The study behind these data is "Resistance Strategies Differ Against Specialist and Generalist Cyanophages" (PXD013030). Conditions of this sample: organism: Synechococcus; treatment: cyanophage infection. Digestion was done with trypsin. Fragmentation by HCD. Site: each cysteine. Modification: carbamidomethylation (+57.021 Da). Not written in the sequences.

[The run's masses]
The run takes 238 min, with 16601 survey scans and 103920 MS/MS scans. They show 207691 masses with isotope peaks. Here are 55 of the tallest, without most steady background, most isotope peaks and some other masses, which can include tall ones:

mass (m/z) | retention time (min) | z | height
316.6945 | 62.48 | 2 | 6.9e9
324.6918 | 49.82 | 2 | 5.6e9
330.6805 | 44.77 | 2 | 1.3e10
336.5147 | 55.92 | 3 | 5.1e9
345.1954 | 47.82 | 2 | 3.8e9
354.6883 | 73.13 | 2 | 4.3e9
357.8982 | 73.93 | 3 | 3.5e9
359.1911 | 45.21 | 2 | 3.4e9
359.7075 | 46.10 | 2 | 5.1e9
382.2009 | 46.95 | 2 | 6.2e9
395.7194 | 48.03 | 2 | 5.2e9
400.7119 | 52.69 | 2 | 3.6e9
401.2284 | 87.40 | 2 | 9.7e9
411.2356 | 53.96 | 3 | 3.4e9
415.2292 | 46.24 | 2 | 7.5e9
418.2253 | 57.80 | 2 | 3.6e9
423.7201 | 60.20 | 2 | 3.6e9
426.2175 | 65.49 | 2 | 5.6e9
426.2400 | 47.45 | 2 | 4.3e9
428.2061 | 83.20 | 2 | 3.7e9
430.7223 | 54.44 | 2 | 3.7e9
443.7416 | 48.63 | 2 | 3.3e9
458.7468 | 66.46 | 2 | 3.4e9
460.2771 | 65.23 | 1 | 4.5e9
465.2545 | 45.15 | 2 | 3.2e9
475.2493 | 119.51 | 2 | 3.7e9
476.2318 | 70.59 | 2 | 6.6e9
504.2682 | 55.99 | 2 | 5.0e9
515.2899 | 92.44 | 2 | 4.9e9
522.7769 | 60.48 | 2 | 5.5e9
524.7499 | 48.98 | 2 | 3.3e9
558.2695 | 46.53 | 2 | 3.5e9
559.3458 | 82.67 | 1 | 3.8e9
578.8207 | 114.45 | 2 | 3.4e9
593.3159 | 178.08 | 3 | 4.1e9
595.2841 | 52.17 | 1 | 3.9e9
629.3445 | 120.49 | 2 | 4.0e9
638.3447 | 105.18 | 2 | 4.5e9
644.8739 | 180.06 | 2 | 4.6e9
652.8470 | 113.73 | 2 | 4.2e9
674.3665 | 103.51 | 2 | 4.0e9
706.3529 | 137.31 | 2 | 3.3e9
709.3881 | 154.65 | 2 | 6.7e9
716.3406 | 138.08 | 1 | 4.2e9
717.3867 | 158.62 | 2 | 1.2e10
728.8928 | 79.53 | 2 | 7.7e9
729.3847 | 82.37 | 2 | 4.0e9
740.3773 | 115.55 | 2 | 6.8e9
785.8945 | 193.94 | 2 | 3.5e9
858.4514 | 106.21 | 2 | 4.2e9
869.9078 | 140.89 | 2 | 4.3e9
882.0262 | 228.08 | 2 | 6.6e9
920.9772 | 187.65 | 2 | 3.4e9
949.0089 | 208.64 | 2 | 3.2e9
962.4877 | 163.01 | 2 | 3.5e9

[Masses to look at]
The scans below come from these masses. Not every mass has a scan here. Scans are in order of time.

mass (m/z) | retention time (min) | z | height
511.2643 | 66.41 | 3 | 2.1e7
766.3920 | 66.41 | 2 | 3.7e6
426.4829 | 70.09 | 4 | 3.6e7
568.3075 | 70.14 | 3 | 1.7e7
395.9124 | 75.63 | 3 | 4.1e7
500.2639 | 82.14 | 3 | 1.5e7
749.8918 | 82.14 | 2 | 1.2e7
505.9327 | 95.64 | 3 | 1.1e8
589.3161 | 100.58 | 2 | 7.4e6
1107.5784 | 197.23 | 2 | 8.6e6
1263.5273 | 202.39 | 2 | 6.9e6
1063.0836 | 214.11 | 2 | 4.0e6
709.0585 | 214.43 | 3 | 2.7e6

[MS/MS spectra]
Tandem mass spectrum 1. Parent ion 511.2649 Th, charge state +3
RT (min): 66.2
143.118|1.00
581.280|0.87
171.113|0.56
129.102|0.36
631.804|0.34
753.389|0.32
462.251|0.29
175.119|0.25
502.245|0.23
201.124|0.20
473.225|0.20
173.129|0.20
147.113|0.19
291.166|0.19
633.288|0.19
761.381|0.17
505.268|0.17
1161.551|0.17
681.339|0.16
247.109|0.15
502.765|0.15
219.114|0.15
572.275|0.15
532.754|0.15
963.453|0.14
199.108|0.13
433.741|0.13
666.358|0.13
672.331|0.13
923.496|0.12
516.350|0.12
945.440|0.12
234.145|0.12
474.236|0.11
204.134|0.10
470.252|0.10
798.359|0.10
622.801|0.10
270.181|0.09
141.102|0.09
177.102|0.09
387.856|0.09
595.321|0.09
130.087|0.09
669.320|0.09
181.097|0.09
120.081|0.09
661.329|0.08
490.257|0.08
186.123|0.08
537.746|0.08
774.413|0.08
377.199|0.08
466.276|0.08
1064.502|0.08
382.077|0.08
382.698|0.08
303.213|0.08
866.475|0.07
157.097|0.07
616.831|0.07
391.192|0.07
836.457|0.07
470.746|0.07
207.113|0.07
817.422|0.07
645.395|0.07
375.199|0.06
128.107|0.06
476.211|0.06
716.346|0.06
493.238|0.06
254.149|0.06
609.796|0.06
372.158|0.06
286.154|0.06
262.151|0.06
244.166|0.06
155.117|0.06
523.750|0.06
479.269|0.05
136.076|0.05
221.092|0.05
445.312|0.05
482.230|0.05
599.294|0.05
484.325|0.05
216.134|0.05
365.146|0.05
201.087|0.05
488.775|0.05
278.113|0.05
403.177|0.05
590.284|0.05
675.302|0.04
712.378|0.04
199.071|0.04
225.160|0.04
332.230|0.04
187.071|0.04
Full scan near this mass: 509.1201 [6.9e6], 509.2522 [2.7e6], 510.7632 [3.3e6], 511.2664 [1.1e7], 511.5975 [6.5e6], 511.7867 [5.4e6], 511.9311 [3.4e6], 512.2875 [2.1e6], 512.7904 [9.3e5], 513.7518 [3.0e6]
Assignment: AVVTPTW(ox)KEEAER - good, 90%
Assignments:
143.118  a2
581.280  y9++
171.113  b2
631.804  y10++
753.389  b7-H2O
175.119  y1
201.124  internal VT
473.225  y7-H2O++
173.129  internal VT-CO
633.288  y5
761.381  y6
1161.551  y9
681.339  y11++
572.275  y9-H2O++
532.754  y8++
963.453  y7
199.108  internal TP
672.331  y11-H2O++
945.440  y7-H2O
622.801  y10-H2O++
270.181  b3
181.097  internal TP-H2O
1064.502  y8
375.199  y3
286.154  y2-H2O
523.750  y8-H2O++
482.230  y7++
201.087  internal EA

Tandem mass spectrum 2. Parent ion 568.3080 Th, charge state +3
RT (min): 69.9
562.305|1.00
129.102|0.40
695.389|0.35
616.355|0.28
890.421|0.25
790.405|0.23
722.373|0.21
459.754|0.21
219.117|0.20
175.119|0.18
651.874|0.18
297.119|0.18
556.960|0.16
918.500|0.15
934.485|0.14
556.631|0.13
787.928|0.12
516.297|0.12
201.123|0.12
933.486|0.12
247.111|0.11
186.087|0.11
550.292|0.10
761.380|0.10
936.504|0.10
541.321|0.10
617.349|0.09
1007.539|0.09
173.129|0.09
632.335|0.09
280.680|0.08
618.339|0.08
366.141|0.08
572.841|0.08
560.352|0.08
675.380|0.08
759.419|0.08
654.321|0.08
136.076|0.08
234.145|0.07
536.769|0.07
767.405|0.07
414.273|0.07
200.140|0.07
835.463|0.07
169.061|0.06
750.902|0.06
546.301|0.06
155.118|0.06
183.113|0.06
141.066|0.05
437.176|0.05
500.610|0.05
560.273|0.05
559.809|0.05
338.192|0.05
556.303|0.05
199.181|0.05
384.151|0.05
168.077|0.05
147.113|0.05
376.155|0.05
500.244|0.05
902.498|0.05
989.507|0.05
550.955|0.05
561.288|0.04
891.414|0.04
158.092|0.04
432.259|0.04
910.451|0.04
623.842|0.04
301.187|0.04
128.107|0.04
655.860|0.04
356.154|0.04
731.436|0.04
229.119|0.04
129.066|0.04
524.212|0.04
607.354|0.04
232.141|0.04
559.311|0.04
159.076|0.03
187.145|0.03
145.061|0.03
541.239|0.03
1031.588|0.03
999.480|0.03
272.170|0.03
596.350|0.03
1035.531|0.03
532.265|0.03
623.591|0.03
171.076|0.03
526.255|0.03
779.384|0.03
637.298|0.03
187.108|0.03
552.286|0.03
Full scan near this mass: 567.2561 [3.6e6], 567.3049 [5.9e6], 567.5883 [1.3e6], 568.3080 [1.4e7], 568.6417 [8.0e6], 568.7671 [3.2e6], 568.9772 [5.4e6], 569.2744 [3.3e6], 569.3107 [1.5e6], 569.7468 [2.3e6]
Assignment: QGQSASLIKDDGSIKR - firm, 99%
Assignments:
562.305  precursor-H2O+++
695.389  y13++
616.355  y11++
790.405  y7
459.754  y8++
175.119  y1
651.874  y12++
297.119  b3-NH3
918.500  y8
787.928  y15++
516.297  y9++
201.123  internal SL
186.087  b2
173.129  internal SL-CO
280.680  y5++
572.841  y10++
560.352  y5
675.380  y6
759.419  y14++
654.321  b7-H2O
767.405  b8-H2O
200.140  y3-NH3++
169.061  b2-NH3
750.902  y14-NH3++
183.113  internal SL-H2O
141.066  internal SA-H2O
338.192  y6++
384.151  b4-NH3
168.077  b2-H2O
158.092  a2
607.354  y11-H2O++
159.076  internal SA
145.061  internal GS
541.239  b6-H2O
1031.588  y9
272.170  y5-NH3++
Probable second peptide in the scan: M(ox)VEEAESLGR [z=2] - y2 232.141, b2 247.111, b3 376.155, y4 432.259, y6 632.335, y7 761.380, y8 890.421

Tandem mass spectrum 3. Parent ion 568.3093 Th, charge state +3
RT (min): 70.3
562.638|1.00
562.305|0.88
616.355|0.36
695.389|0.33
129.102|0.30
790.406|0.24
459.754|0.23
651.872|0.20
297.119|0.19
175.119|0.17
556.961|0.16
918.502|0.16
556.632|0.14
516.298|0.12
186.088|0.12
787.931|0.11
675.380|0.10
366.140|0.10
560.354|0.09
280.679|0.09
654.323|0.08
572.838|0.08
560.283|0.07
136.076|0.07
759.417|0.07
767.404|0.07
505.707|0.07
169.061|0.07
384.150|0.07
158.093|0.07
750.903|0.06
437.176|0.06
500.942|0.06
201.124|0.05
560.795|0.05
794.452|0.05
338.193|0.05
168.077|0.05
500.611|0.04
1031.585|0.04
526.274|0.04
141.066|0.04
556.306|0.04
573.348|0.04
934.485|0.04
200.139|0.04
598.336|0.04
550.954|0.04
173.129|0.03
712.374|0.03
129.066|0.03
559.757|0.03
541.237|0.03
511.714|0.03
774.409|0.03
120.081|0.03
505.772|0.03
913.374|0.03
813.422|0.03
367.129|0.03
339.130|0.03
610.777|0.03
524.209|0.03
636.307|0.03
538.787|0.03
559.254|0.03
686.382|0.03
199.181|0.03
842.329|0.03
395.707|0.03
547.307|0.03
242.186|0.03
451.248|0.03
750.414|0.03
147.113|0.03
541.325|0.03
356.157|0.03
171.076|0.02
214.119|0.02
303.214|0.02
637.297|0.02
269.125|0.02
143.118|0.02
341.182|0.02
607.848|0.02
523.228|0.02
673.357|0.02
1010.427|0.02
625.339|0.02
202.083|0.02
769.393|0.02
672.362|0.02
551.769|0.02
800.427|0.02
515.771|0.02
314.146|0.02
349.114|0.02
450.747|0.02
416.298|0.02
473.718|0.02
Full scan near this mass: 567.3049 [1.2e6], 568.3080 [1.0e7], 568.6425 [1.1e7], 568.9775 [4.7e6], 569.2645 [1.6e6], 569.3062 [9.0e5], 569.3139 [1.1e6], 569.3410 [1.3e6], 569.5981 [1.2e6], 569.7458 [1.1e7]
The same precursor as scan 2 and at about the same time. The peaks in common include scan 2's y9, y9++, y10++, y11++, y12++, y13++, y14++ and y15++.
Assignment: QGQSASLIKDDGSIKR - firm, 99%
Assignments:
562.638  precursor-NH3+++
562.305  precursor-H2O+++
616.355  y11++
695.389  y13++
790.406  y7
459.754  y8++
651.872  y12++
297.119  b3-NH3
175.119  y1
918.502  y8
516.298  y9++
186.088  b2
787.931  y15++
675.380  y6
560.354  y5
280.679  y5++
654.323  b7-H2O
572.838  y10++
759.417  y14++
767.404  b8-H2O
169.061  b2-NH3
384.150  b4-NH3
158.093  a2
750.903  y14-NH3++
201.124  internal SL
338.193  y6++
168.077  b2-H2O
1031.585  y9
200.139  y3-NH3++
173.129  internal SL-CO
541.237  b6-H2O
505.772  b10-H2O++
686.382  y13-H2O++
395.707  y7++
242.186  internal IK
750.414  y14-H2O++
303.214  y2
314.146  b3
450.747  y8-H2O++
416.298  y3

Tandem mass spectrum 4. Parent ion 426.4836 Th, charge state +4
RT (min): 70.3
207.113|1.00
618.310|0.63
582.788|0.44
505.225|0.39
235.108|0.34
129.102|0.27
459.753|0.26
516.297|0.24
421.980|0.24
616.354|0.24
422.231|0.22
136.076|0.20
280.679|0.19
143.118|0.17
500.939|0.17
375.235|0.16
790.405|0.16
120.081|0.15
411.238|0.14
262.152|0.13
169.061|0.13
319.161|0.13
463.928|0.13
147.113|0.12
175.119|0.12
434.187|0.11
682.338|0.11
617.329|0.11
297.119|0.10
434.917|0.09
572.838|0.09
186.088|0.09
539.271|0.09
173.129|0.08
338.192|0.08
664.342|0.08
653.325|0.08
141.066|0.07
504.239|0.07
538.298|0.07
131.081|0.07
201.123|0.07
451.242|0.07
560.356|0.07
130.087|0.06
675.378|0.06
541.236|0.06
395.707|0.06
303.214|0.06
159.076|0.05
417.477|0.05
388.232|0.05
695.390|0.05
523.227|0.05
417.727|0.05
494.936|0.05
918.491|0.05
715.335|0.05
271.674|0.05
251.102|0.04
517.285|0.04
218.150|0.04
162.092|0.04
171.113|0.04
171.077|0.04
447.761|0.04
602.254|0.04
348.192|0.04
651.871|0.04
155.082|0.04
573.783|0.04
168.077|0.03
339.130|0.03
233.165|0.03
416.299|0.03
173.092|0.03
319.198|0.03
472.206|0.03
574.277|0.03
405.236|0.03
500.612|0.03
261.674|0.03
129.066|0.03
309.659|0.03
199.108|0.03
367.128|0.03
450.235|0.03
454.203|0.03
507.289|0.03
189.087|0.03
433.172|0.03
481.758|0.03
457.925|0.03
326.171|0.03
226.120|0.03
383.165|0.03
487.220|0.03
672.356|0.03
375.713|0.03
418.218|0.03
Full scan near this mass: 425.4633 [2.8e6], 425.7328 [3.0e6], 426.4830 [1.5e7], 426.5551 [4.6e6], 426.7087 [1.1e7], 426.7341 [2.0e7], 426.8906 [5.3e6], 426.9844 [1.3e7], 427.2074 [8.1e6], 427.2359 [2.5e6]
The same neutral mass as scan 3, at another charge and at about the same time. The peaks in common include scan 3's y7, y7++, y8++, y9++, y10++, y11++, y12++ and y13++.
Assignment: QGQSASLIKDDGSIKR - firm, 99%
Assignments:
459.753  y8++
516.297  y9++
421.980  precursor-H2O++++
616.354  y11++
422.231  precursor-NH3++++
280.679  y5++
790.405  y7
411.238  y11+++
169.061  b2-NH3
463.928  y13+++
175.119  y1
297.119  b3-NH3
434.917  y12+++
572.838  y10++
186.088  b2
338.192  y6++
451.242  y8-NH3++
560.356  y5
675.378  y6
541.236  b6-H2O
395.707  y7++
303.214  y2
695.390  y13++
271.674  y5-H2O++
651.871  y12++
168.077  b2-H2O
416.299  y3
454.203  b5-H2O
507.289  y9-H2O++
383.165  b4-H2O

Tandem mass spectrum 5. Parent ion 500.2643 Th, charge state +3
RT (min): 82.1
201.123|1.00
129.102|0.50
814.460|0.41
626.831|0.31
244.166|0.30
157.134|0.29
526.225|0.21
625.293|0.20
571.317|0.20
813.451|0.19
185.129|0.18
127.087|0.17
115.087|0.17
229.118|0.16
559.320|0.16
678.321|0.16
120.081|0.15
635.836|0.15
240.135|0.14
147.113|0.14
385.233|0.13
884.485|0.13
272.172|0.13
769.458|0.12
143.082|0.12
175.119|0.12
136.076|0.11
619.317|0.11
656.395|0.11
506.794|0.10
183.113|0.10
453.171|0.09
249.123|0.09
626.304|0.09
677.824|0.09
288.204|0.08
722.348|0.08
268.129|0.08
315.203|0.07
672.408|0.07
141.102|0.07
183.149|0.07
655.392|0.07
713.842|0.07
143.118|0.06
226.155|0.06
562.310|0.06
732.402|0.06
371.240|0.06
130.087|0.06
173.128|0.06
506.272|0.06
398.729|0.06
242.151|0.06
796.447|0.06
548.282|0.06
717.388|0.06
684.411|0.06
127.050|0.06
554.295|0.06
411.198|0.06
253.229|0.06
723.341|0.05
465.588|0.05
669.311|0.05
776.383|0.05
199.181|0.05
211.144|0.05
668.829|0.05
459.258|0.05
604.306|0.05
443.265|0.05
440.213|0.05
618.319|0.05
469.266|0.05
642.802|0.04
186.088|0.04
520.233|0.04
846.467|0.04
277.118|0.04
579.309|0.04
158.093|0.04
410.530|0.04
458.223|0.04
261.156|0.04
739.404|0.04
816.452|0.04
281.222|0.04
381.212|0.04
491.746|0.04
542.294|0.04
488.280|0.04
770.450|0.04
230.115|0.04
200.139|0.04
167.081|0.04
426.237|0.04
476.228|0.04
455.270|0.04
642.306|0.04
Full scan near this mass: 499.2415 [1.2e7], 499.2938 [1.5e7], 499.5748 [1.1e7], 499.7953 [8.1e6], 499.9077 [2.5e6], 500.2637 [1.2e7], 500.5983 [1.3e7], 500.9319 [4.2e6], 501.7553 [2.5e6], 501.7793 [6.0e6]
Assignment: DLEEKAEIQQAPK - firm, 99%
Assignments:
201.123  a2
129.102  y1-H2O
626.831  y11-H2O++
244.166  y2
571.317  y5
813.451  y7
229.118  b2
635.836  y11++
147.113  y1
884.485  y8
506.794  y9++
315.203  y3
226.155  y2-H2O
562.310  y10-H2O++
130.087  y1-NH3
684.411  y6
554.295  y5-NH3
669.311  b6-NH3
443.265  y4
458.223  internal EEKA
381.212  y10+++
426.237  y4-NH3

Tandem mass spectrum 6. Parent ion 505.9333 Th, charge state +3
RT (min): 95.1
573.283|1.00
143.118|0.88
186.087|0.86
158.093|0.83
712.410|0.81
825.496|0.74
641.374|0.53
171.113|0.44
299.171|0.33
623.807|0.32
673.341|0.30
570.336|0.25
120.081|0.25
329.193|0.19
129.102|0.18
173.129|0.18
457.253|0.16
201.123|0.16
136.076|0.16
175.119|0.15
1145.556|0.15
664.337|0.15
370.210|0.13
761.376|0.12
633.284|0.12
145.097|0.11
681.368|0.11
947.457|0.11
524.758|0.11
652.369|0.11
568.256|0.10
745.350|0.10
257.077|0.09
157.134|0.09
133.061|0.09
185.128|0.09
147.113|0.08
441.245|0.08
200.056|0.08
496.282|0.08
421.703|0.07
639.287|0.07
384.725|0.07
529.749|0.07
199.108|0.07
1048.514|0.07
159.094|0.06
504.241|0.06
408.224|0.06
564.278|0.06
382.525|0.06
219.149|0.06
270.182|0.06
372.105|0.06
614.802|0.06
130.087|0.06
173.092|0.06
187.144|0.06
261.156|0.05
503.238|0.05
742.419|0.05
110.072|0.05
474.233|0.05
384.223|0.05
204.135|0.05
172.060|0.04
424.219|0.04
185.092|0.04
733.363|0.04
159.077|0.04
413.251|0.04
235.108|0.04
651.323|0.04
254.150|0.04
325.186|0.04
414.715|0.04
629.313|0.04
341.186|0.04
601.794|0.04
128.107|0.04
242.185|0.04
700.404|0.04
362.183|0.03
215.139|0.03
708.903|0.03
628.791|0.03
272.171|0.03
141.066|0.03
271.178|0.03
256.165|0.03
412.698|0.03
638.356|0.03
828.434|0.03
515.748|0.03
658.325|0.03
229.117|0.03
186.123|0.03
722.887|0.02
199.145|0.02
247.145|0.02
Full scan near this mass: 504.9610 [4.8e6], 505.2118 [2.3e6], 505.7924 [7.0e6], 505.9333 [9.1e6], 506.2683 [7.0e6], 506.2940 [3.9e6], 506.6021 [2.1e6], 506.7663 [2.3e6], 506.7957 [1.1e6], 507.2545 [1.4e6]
Relative to scan 1, this peptide measures about 15.99 Da lighter. The peaks in common include that scan's b2, b3, y1, y5 and y6. Moved by the same mass, divided by the ion's charge: that scan's y7 to 947.457, y7++ to 474.233, y8 to 1048.514, y8++ to 524.758, y9 to 1145.556.
Assignment: AVVTPTWKEEAER - firm, 99%
Assignments:
573.283  y9++
143.118  a2
158.093  y1-NH3
171.113  b2
623.807  y10++
673.341  y11++
175.119  y1
1145.556  y9
664.337  y11-H2O++
761.376  y6
633.284  y5
947.457  y7
524.758  y8++
1048.514  y8
159.094  W immonium
504.241  y4
564.278  y9-H2O++
270.182  b3
614.802  y10-H2O++
474.233  y7++
242.185  a3
515.748  y8-H2O++

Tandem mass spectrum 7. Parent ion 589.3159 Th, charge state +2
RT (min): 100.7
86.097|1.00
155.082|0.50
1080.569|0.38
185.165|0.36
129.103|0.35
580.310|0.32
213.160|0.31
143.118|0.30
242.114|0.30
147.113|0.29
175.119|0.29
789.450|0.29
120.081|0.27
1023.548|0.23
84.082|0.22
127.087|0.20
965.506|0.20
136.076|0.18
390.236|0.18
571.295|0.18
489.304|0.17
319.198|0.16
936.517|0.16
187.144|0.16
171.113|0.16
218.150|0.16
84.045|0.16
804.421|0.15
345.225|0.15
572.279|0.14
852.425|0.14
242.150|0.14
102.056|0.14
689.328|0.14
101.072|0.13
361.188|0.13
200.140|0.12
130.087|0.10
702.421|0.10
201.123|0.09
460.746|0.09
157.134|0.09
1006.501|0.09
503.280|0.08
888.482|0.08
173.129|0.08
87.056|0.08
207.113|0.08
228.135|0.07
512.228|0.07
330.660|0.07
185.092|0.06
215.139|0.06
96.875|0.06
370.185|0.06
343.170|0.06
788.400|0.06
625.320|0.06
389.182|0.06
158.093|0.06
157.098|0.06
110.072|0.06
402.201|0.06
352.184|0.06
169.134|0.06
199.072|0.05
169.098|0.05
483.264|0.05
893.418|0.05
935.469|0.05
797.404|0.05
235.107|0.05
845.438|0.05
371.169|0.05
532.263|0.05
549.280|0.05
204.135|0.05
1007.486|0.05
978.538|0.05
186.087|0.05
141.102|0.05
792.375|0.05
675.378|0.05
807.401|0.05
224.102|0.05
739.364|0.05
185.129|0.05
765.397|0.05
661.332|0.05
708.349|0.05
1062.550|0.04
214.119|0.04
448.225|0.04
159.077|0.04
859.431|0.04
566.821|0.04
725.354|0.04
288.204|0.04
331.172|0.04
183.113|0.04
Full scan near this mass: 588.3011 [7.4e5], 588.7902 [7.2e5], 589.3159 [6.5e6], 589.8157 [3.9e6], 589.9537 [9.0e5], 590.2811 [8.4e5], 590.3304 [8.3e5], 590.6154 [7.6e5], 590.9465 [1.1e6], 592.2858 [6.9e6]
Assignment: PGSFSNVVATAK - firm, 99%
Assignments:
155.082  b2
1080.569  y11
129.103  y1-H2O
580.310  precursor-H2O++
242.114  b3
147.113  y1
789.450  y8
120.081  F immonium
1023.548  y10
84.082  K-NH3 immonium
127.087  a2
390.236  y4
489.304  y5
319.198  y3
936.517  y9
218.150  y2
689.328  b7
361.188  a4
200.140  y2-H2O
130.087  y1-NH3
702.421  y7
201.123  y2-NH3
87.056  N immonium
788.400  b8
389.182  b4
371.169  b4-H2O
224.102  b3-H2O
661.332  a7
1062.550  y11-H2O
214.119  a3
859.431  b9

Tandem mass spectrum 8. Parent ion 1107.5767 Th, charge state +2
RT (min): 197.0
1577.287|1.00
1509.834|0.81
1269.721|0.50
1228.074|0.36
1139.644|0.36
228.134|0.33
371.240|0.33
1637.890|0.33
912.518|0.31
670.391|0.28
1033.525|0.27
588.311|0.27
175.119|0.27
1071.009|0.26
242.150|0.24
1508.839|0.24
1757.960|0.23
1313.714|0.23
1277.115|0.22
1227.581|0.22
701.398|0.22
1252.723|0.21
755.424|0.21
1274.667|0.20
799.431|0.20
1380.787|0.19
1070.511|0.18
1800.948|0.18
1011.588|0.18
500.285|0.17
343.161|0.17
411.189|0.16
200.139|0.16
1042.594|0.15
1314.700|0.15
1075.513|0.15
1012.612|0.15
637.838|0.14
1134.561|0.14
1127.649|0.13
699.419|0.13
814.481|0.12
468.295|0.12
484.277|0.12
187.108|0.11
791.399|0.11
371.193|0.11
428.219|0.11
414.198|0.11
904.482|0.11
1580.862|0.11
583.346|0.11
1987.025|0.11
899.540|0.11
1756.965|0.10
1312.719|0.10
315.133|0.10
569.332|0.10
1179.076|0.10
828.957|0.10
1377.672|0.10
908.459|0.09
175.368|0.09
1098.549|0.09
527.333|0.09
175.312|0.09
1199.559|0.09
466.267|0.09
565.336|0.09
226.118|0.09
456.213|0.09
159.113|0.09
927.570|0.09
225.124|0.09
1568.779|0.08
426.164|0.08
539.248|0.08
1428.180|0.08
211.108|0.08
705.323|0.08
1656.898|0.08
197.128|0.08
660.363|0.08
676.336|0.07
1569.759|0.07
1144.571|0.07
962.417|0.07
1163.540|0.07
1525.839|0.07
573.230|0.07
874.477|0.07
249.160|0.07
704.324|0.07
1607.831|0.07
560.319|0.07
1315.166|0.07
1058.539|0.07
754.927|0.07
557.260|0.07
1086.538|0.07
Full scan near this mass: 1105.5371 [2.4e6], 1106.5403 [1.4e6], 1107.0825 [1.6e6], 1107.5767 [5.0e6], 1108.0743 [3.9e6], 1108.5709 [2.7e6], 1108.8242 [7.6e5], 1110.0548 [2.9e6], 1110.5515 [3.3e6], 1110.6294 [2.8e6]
Assignment: VQN(deam)AYGAEQIQVLEGLEPVR - firm, 99%
Assignments:
1509.834  y13
1139.644  y10
228.134  b2
371.240  y3
1637.890  y15
912.518  y8
670.391  y6
175.119  y1
1252.723  y11
755.424  y13++
799.431  y7
1380.787  y12
1800.948  y16
1011.588  y9
500.285  y4
343.161  b3
200.139  a2
1075.513  b10
371.193  internal EQI
414.198  b4
1580.862  y14
1987.025  y18
315.133  internal QN(deam)A
211.108  b2-NH3
705.323  b7
962.417  b9

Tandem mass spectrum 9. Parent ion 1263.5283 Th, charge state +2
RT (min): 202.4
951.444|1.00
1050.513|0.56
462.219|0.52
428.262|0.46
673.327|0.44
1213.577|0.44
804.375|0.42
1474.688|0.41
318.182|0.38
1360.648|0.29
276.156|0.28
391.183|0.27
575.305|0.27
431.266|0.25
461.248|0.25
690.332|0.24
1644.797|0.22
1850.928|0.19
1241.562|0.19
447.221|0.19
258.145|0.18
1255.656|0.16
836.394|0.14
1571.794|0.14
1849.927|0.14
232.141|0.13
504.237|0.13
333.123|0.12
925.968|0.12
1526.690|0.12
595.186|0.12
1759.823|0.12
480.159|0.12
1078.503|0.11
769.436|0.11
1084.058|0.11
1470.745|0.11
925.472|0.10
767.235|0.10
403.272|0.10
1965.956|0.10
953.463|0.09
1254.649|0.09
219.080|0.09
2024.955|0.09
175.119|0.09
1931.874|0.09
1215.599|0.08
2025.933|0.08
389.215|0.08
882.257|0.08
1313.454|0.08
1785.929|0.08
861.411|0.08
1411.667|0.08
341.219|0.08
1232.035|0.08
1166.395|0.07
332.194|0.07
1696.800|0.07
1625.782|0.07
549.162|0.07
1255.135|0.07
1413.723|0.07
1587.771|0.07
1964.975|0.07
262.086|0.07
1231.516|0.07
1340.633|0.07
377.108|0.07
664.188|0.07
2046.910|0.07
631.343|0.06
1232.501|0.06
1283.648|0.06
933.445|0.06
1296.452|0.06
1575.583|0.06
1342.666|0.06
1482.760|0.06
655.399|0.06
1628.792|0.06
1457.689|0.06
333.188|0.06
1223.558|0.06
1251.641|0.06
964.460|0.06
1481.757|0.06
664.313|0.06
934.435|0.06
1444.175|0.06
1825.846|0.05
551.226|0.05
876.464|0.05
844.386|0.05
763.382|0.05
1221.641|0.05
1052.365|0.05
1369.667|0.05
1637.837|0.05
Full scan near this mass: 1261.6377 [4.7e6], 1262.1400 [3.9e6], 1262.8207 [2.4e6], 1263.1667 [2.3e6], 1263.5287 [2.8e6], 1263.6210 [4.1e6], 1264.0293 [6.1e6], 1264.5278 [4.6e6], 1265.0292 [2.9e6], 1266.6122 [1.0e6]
Assignment: AM(ox)NM(ox)DGDDGLNFYVFNDIADEK - firm, 99%
Assignments:
951.444  y8
1050.513  y9
462.219  y4
1213.577  y10
804.375  y7
1474.688  y12
1360.648  y11
276.156  y2
391.183  y3
575.305  y5
690.332  y6
1644.797  y14
258.145  y2-H2O
333.123  b3
595.186  b5
1759.823  y15
480.159  b4
767.235  b7
219.080  b2
1931.874  y17
882.257  b8
1587.771  y13
262.086  internal M(ox)N
2046.910  y18
1296.452  b12-NH3
1052.365  b10

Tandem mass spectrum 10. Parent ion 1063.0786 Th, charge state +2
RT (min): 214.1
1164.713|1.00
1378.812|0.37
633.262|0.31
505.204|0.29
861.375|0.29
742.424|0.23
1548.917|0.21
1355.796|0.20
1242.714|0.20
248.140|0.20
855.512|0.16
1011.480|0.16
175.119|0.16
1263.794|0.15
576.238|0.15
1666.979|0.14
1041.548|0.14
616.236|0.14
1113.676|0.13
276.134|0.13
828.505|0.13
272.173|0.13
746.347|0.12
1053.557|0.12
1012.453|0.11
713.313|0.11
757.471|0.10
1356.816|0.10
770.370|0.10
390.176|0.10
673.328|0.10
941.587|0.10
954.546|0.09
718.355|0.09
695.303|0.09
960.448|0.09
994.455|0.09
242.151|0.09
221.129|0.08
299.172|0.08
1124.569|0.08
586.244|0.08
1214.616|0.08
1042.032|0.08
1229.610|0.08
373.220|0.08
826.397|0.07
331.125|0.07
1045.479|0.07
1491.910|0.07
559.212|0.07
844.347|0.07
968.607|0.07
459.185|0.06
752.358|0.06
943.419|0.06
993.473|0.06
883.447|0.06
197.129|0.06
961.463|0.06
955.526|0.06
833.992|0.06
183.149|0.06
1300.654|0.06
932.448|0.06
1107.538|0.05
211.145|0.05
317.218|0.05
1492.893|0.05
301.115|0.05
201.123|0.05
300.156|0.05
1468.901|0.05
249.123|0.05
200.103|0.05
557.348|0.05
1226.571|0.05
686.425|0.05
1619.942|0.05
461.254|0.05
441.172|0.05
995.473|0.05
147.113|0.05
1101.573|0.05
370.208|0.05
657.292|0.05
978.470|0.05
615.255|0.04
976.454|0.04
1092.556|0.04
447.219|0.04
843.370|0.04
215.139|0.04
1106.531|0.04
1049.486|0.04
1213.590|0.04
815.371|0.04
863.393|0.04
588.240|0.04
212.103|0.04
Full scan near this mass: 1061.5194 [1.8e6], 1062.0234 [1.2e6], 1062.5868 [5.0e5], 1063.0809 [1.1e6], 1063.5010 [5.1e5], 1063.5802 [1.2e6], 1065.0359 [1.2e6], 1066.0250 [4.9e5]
Assignment: GAAGSDPTLLETALAAQQLGLK - firm, 99%
Assignments:
1355.796  y13
1242.714  y12
1666.979  y16
1113.676  y11
828.505  y8
757.471  y7
770.370  b9
941.587  y9
459.185  b6
752.358  b9-H2O
883.447  b10
833.992  y16++
317.218  y3
1468.901  y14
200.103  b3
686.425  y6
441.172  b6-H2O
147.113  y1
657.292  b8

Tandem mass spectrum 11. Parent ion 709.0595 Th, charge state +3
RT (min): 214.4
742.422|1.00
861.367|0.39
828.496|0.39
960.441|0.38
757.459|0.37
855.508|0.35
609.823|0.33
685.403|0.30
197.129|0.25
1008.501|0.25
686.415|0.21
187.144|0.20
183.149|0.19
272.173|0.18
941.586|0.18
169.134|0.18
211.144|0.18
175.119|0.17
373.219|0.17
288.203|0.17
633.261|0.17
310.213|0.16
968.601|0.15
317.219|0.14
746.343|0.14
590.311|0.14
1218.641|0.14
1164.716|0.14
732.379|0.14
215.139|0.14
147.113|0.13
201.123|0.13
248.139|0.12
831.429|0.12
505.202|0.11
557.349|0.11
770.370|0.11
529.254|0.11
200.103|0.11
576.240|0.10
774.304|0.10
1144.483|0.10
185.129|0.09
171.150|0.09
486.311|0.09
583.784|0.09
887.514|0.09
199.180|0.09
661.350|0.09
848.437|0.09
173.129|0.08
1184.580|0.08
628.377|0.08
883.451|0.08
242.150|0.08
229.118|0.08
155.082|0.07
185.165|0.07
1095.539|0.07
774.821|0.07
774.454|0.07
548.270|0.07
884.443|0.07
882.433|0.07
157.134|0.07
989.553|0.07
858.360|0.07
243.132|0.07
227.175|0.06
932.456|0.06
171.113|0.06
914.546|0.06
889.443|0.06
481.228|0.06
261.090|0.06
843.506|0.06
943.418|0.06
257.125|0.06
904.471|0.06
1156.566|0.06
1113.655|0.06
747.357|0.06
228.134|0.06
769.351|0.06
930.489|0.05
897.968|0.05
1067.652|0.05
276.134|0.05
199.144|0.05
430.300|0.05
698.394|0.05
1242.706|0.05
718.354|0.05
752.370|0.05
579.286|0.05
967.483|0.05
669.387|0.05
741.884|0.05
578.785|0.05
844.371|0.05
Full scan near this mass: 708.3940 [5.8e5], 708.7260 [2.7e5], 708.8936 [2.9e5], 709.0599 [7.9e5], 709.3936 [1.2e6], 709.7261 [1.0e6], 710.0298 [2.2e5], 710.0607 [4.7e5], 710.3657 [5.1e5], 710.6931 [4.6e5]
Same neutral mass as scan 10, at another charge and at about the same time. Shared peaks include scan 10's y1, y3, y6, y7, y8, y9, y11 and y12.
Assignment: GAAGSDPTLLETALAAQQLGLK - firm, 99%
Assignments:
828.496  y8
757.459  y7
686.415  y6
941.586  y9
317.219  y3
147.113  y1
770.370  b9
200.103  b3
1184.580  b13
883.451  b10
1095.539  b12-H2O
257.125  b4
1113.655  y11
430.300  y4
1242.706  y12
669.387  y6-NH3

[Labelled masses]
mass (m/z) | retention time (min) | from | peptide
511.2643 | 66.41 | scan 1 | AVVTPTW(ox)KEEAER
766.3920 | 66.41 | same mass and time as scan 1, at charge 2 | AVVTPTW(ox)KEEAER
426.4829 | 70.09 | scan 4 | QGQSASLIKDDGSIKR
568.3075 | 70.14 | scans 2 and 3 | QGQSASLIKDDGSIKR
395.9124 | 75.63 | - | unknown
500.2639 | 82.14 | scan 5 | DLEEKAEIQQAPK
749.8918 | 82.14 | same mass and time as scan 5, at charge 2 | DLEEKAEIQQAPK
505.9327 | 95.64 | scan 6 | AVVTPTWKEEAER
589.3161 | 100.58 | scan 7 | PGSFSNVVATAK
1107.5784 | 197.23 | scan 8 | VQN(deam)AYGAEQIQVLEGLEPVR
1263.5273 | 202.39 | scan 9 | AM(ox)NM(ox)DGDDGLNFYVFNDIADEK
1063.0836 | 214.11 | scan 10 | GAAGSDPTLLETALAAQQLGLK
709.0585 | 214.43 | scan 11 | GAAGSDPTLLETALAAQQLGLK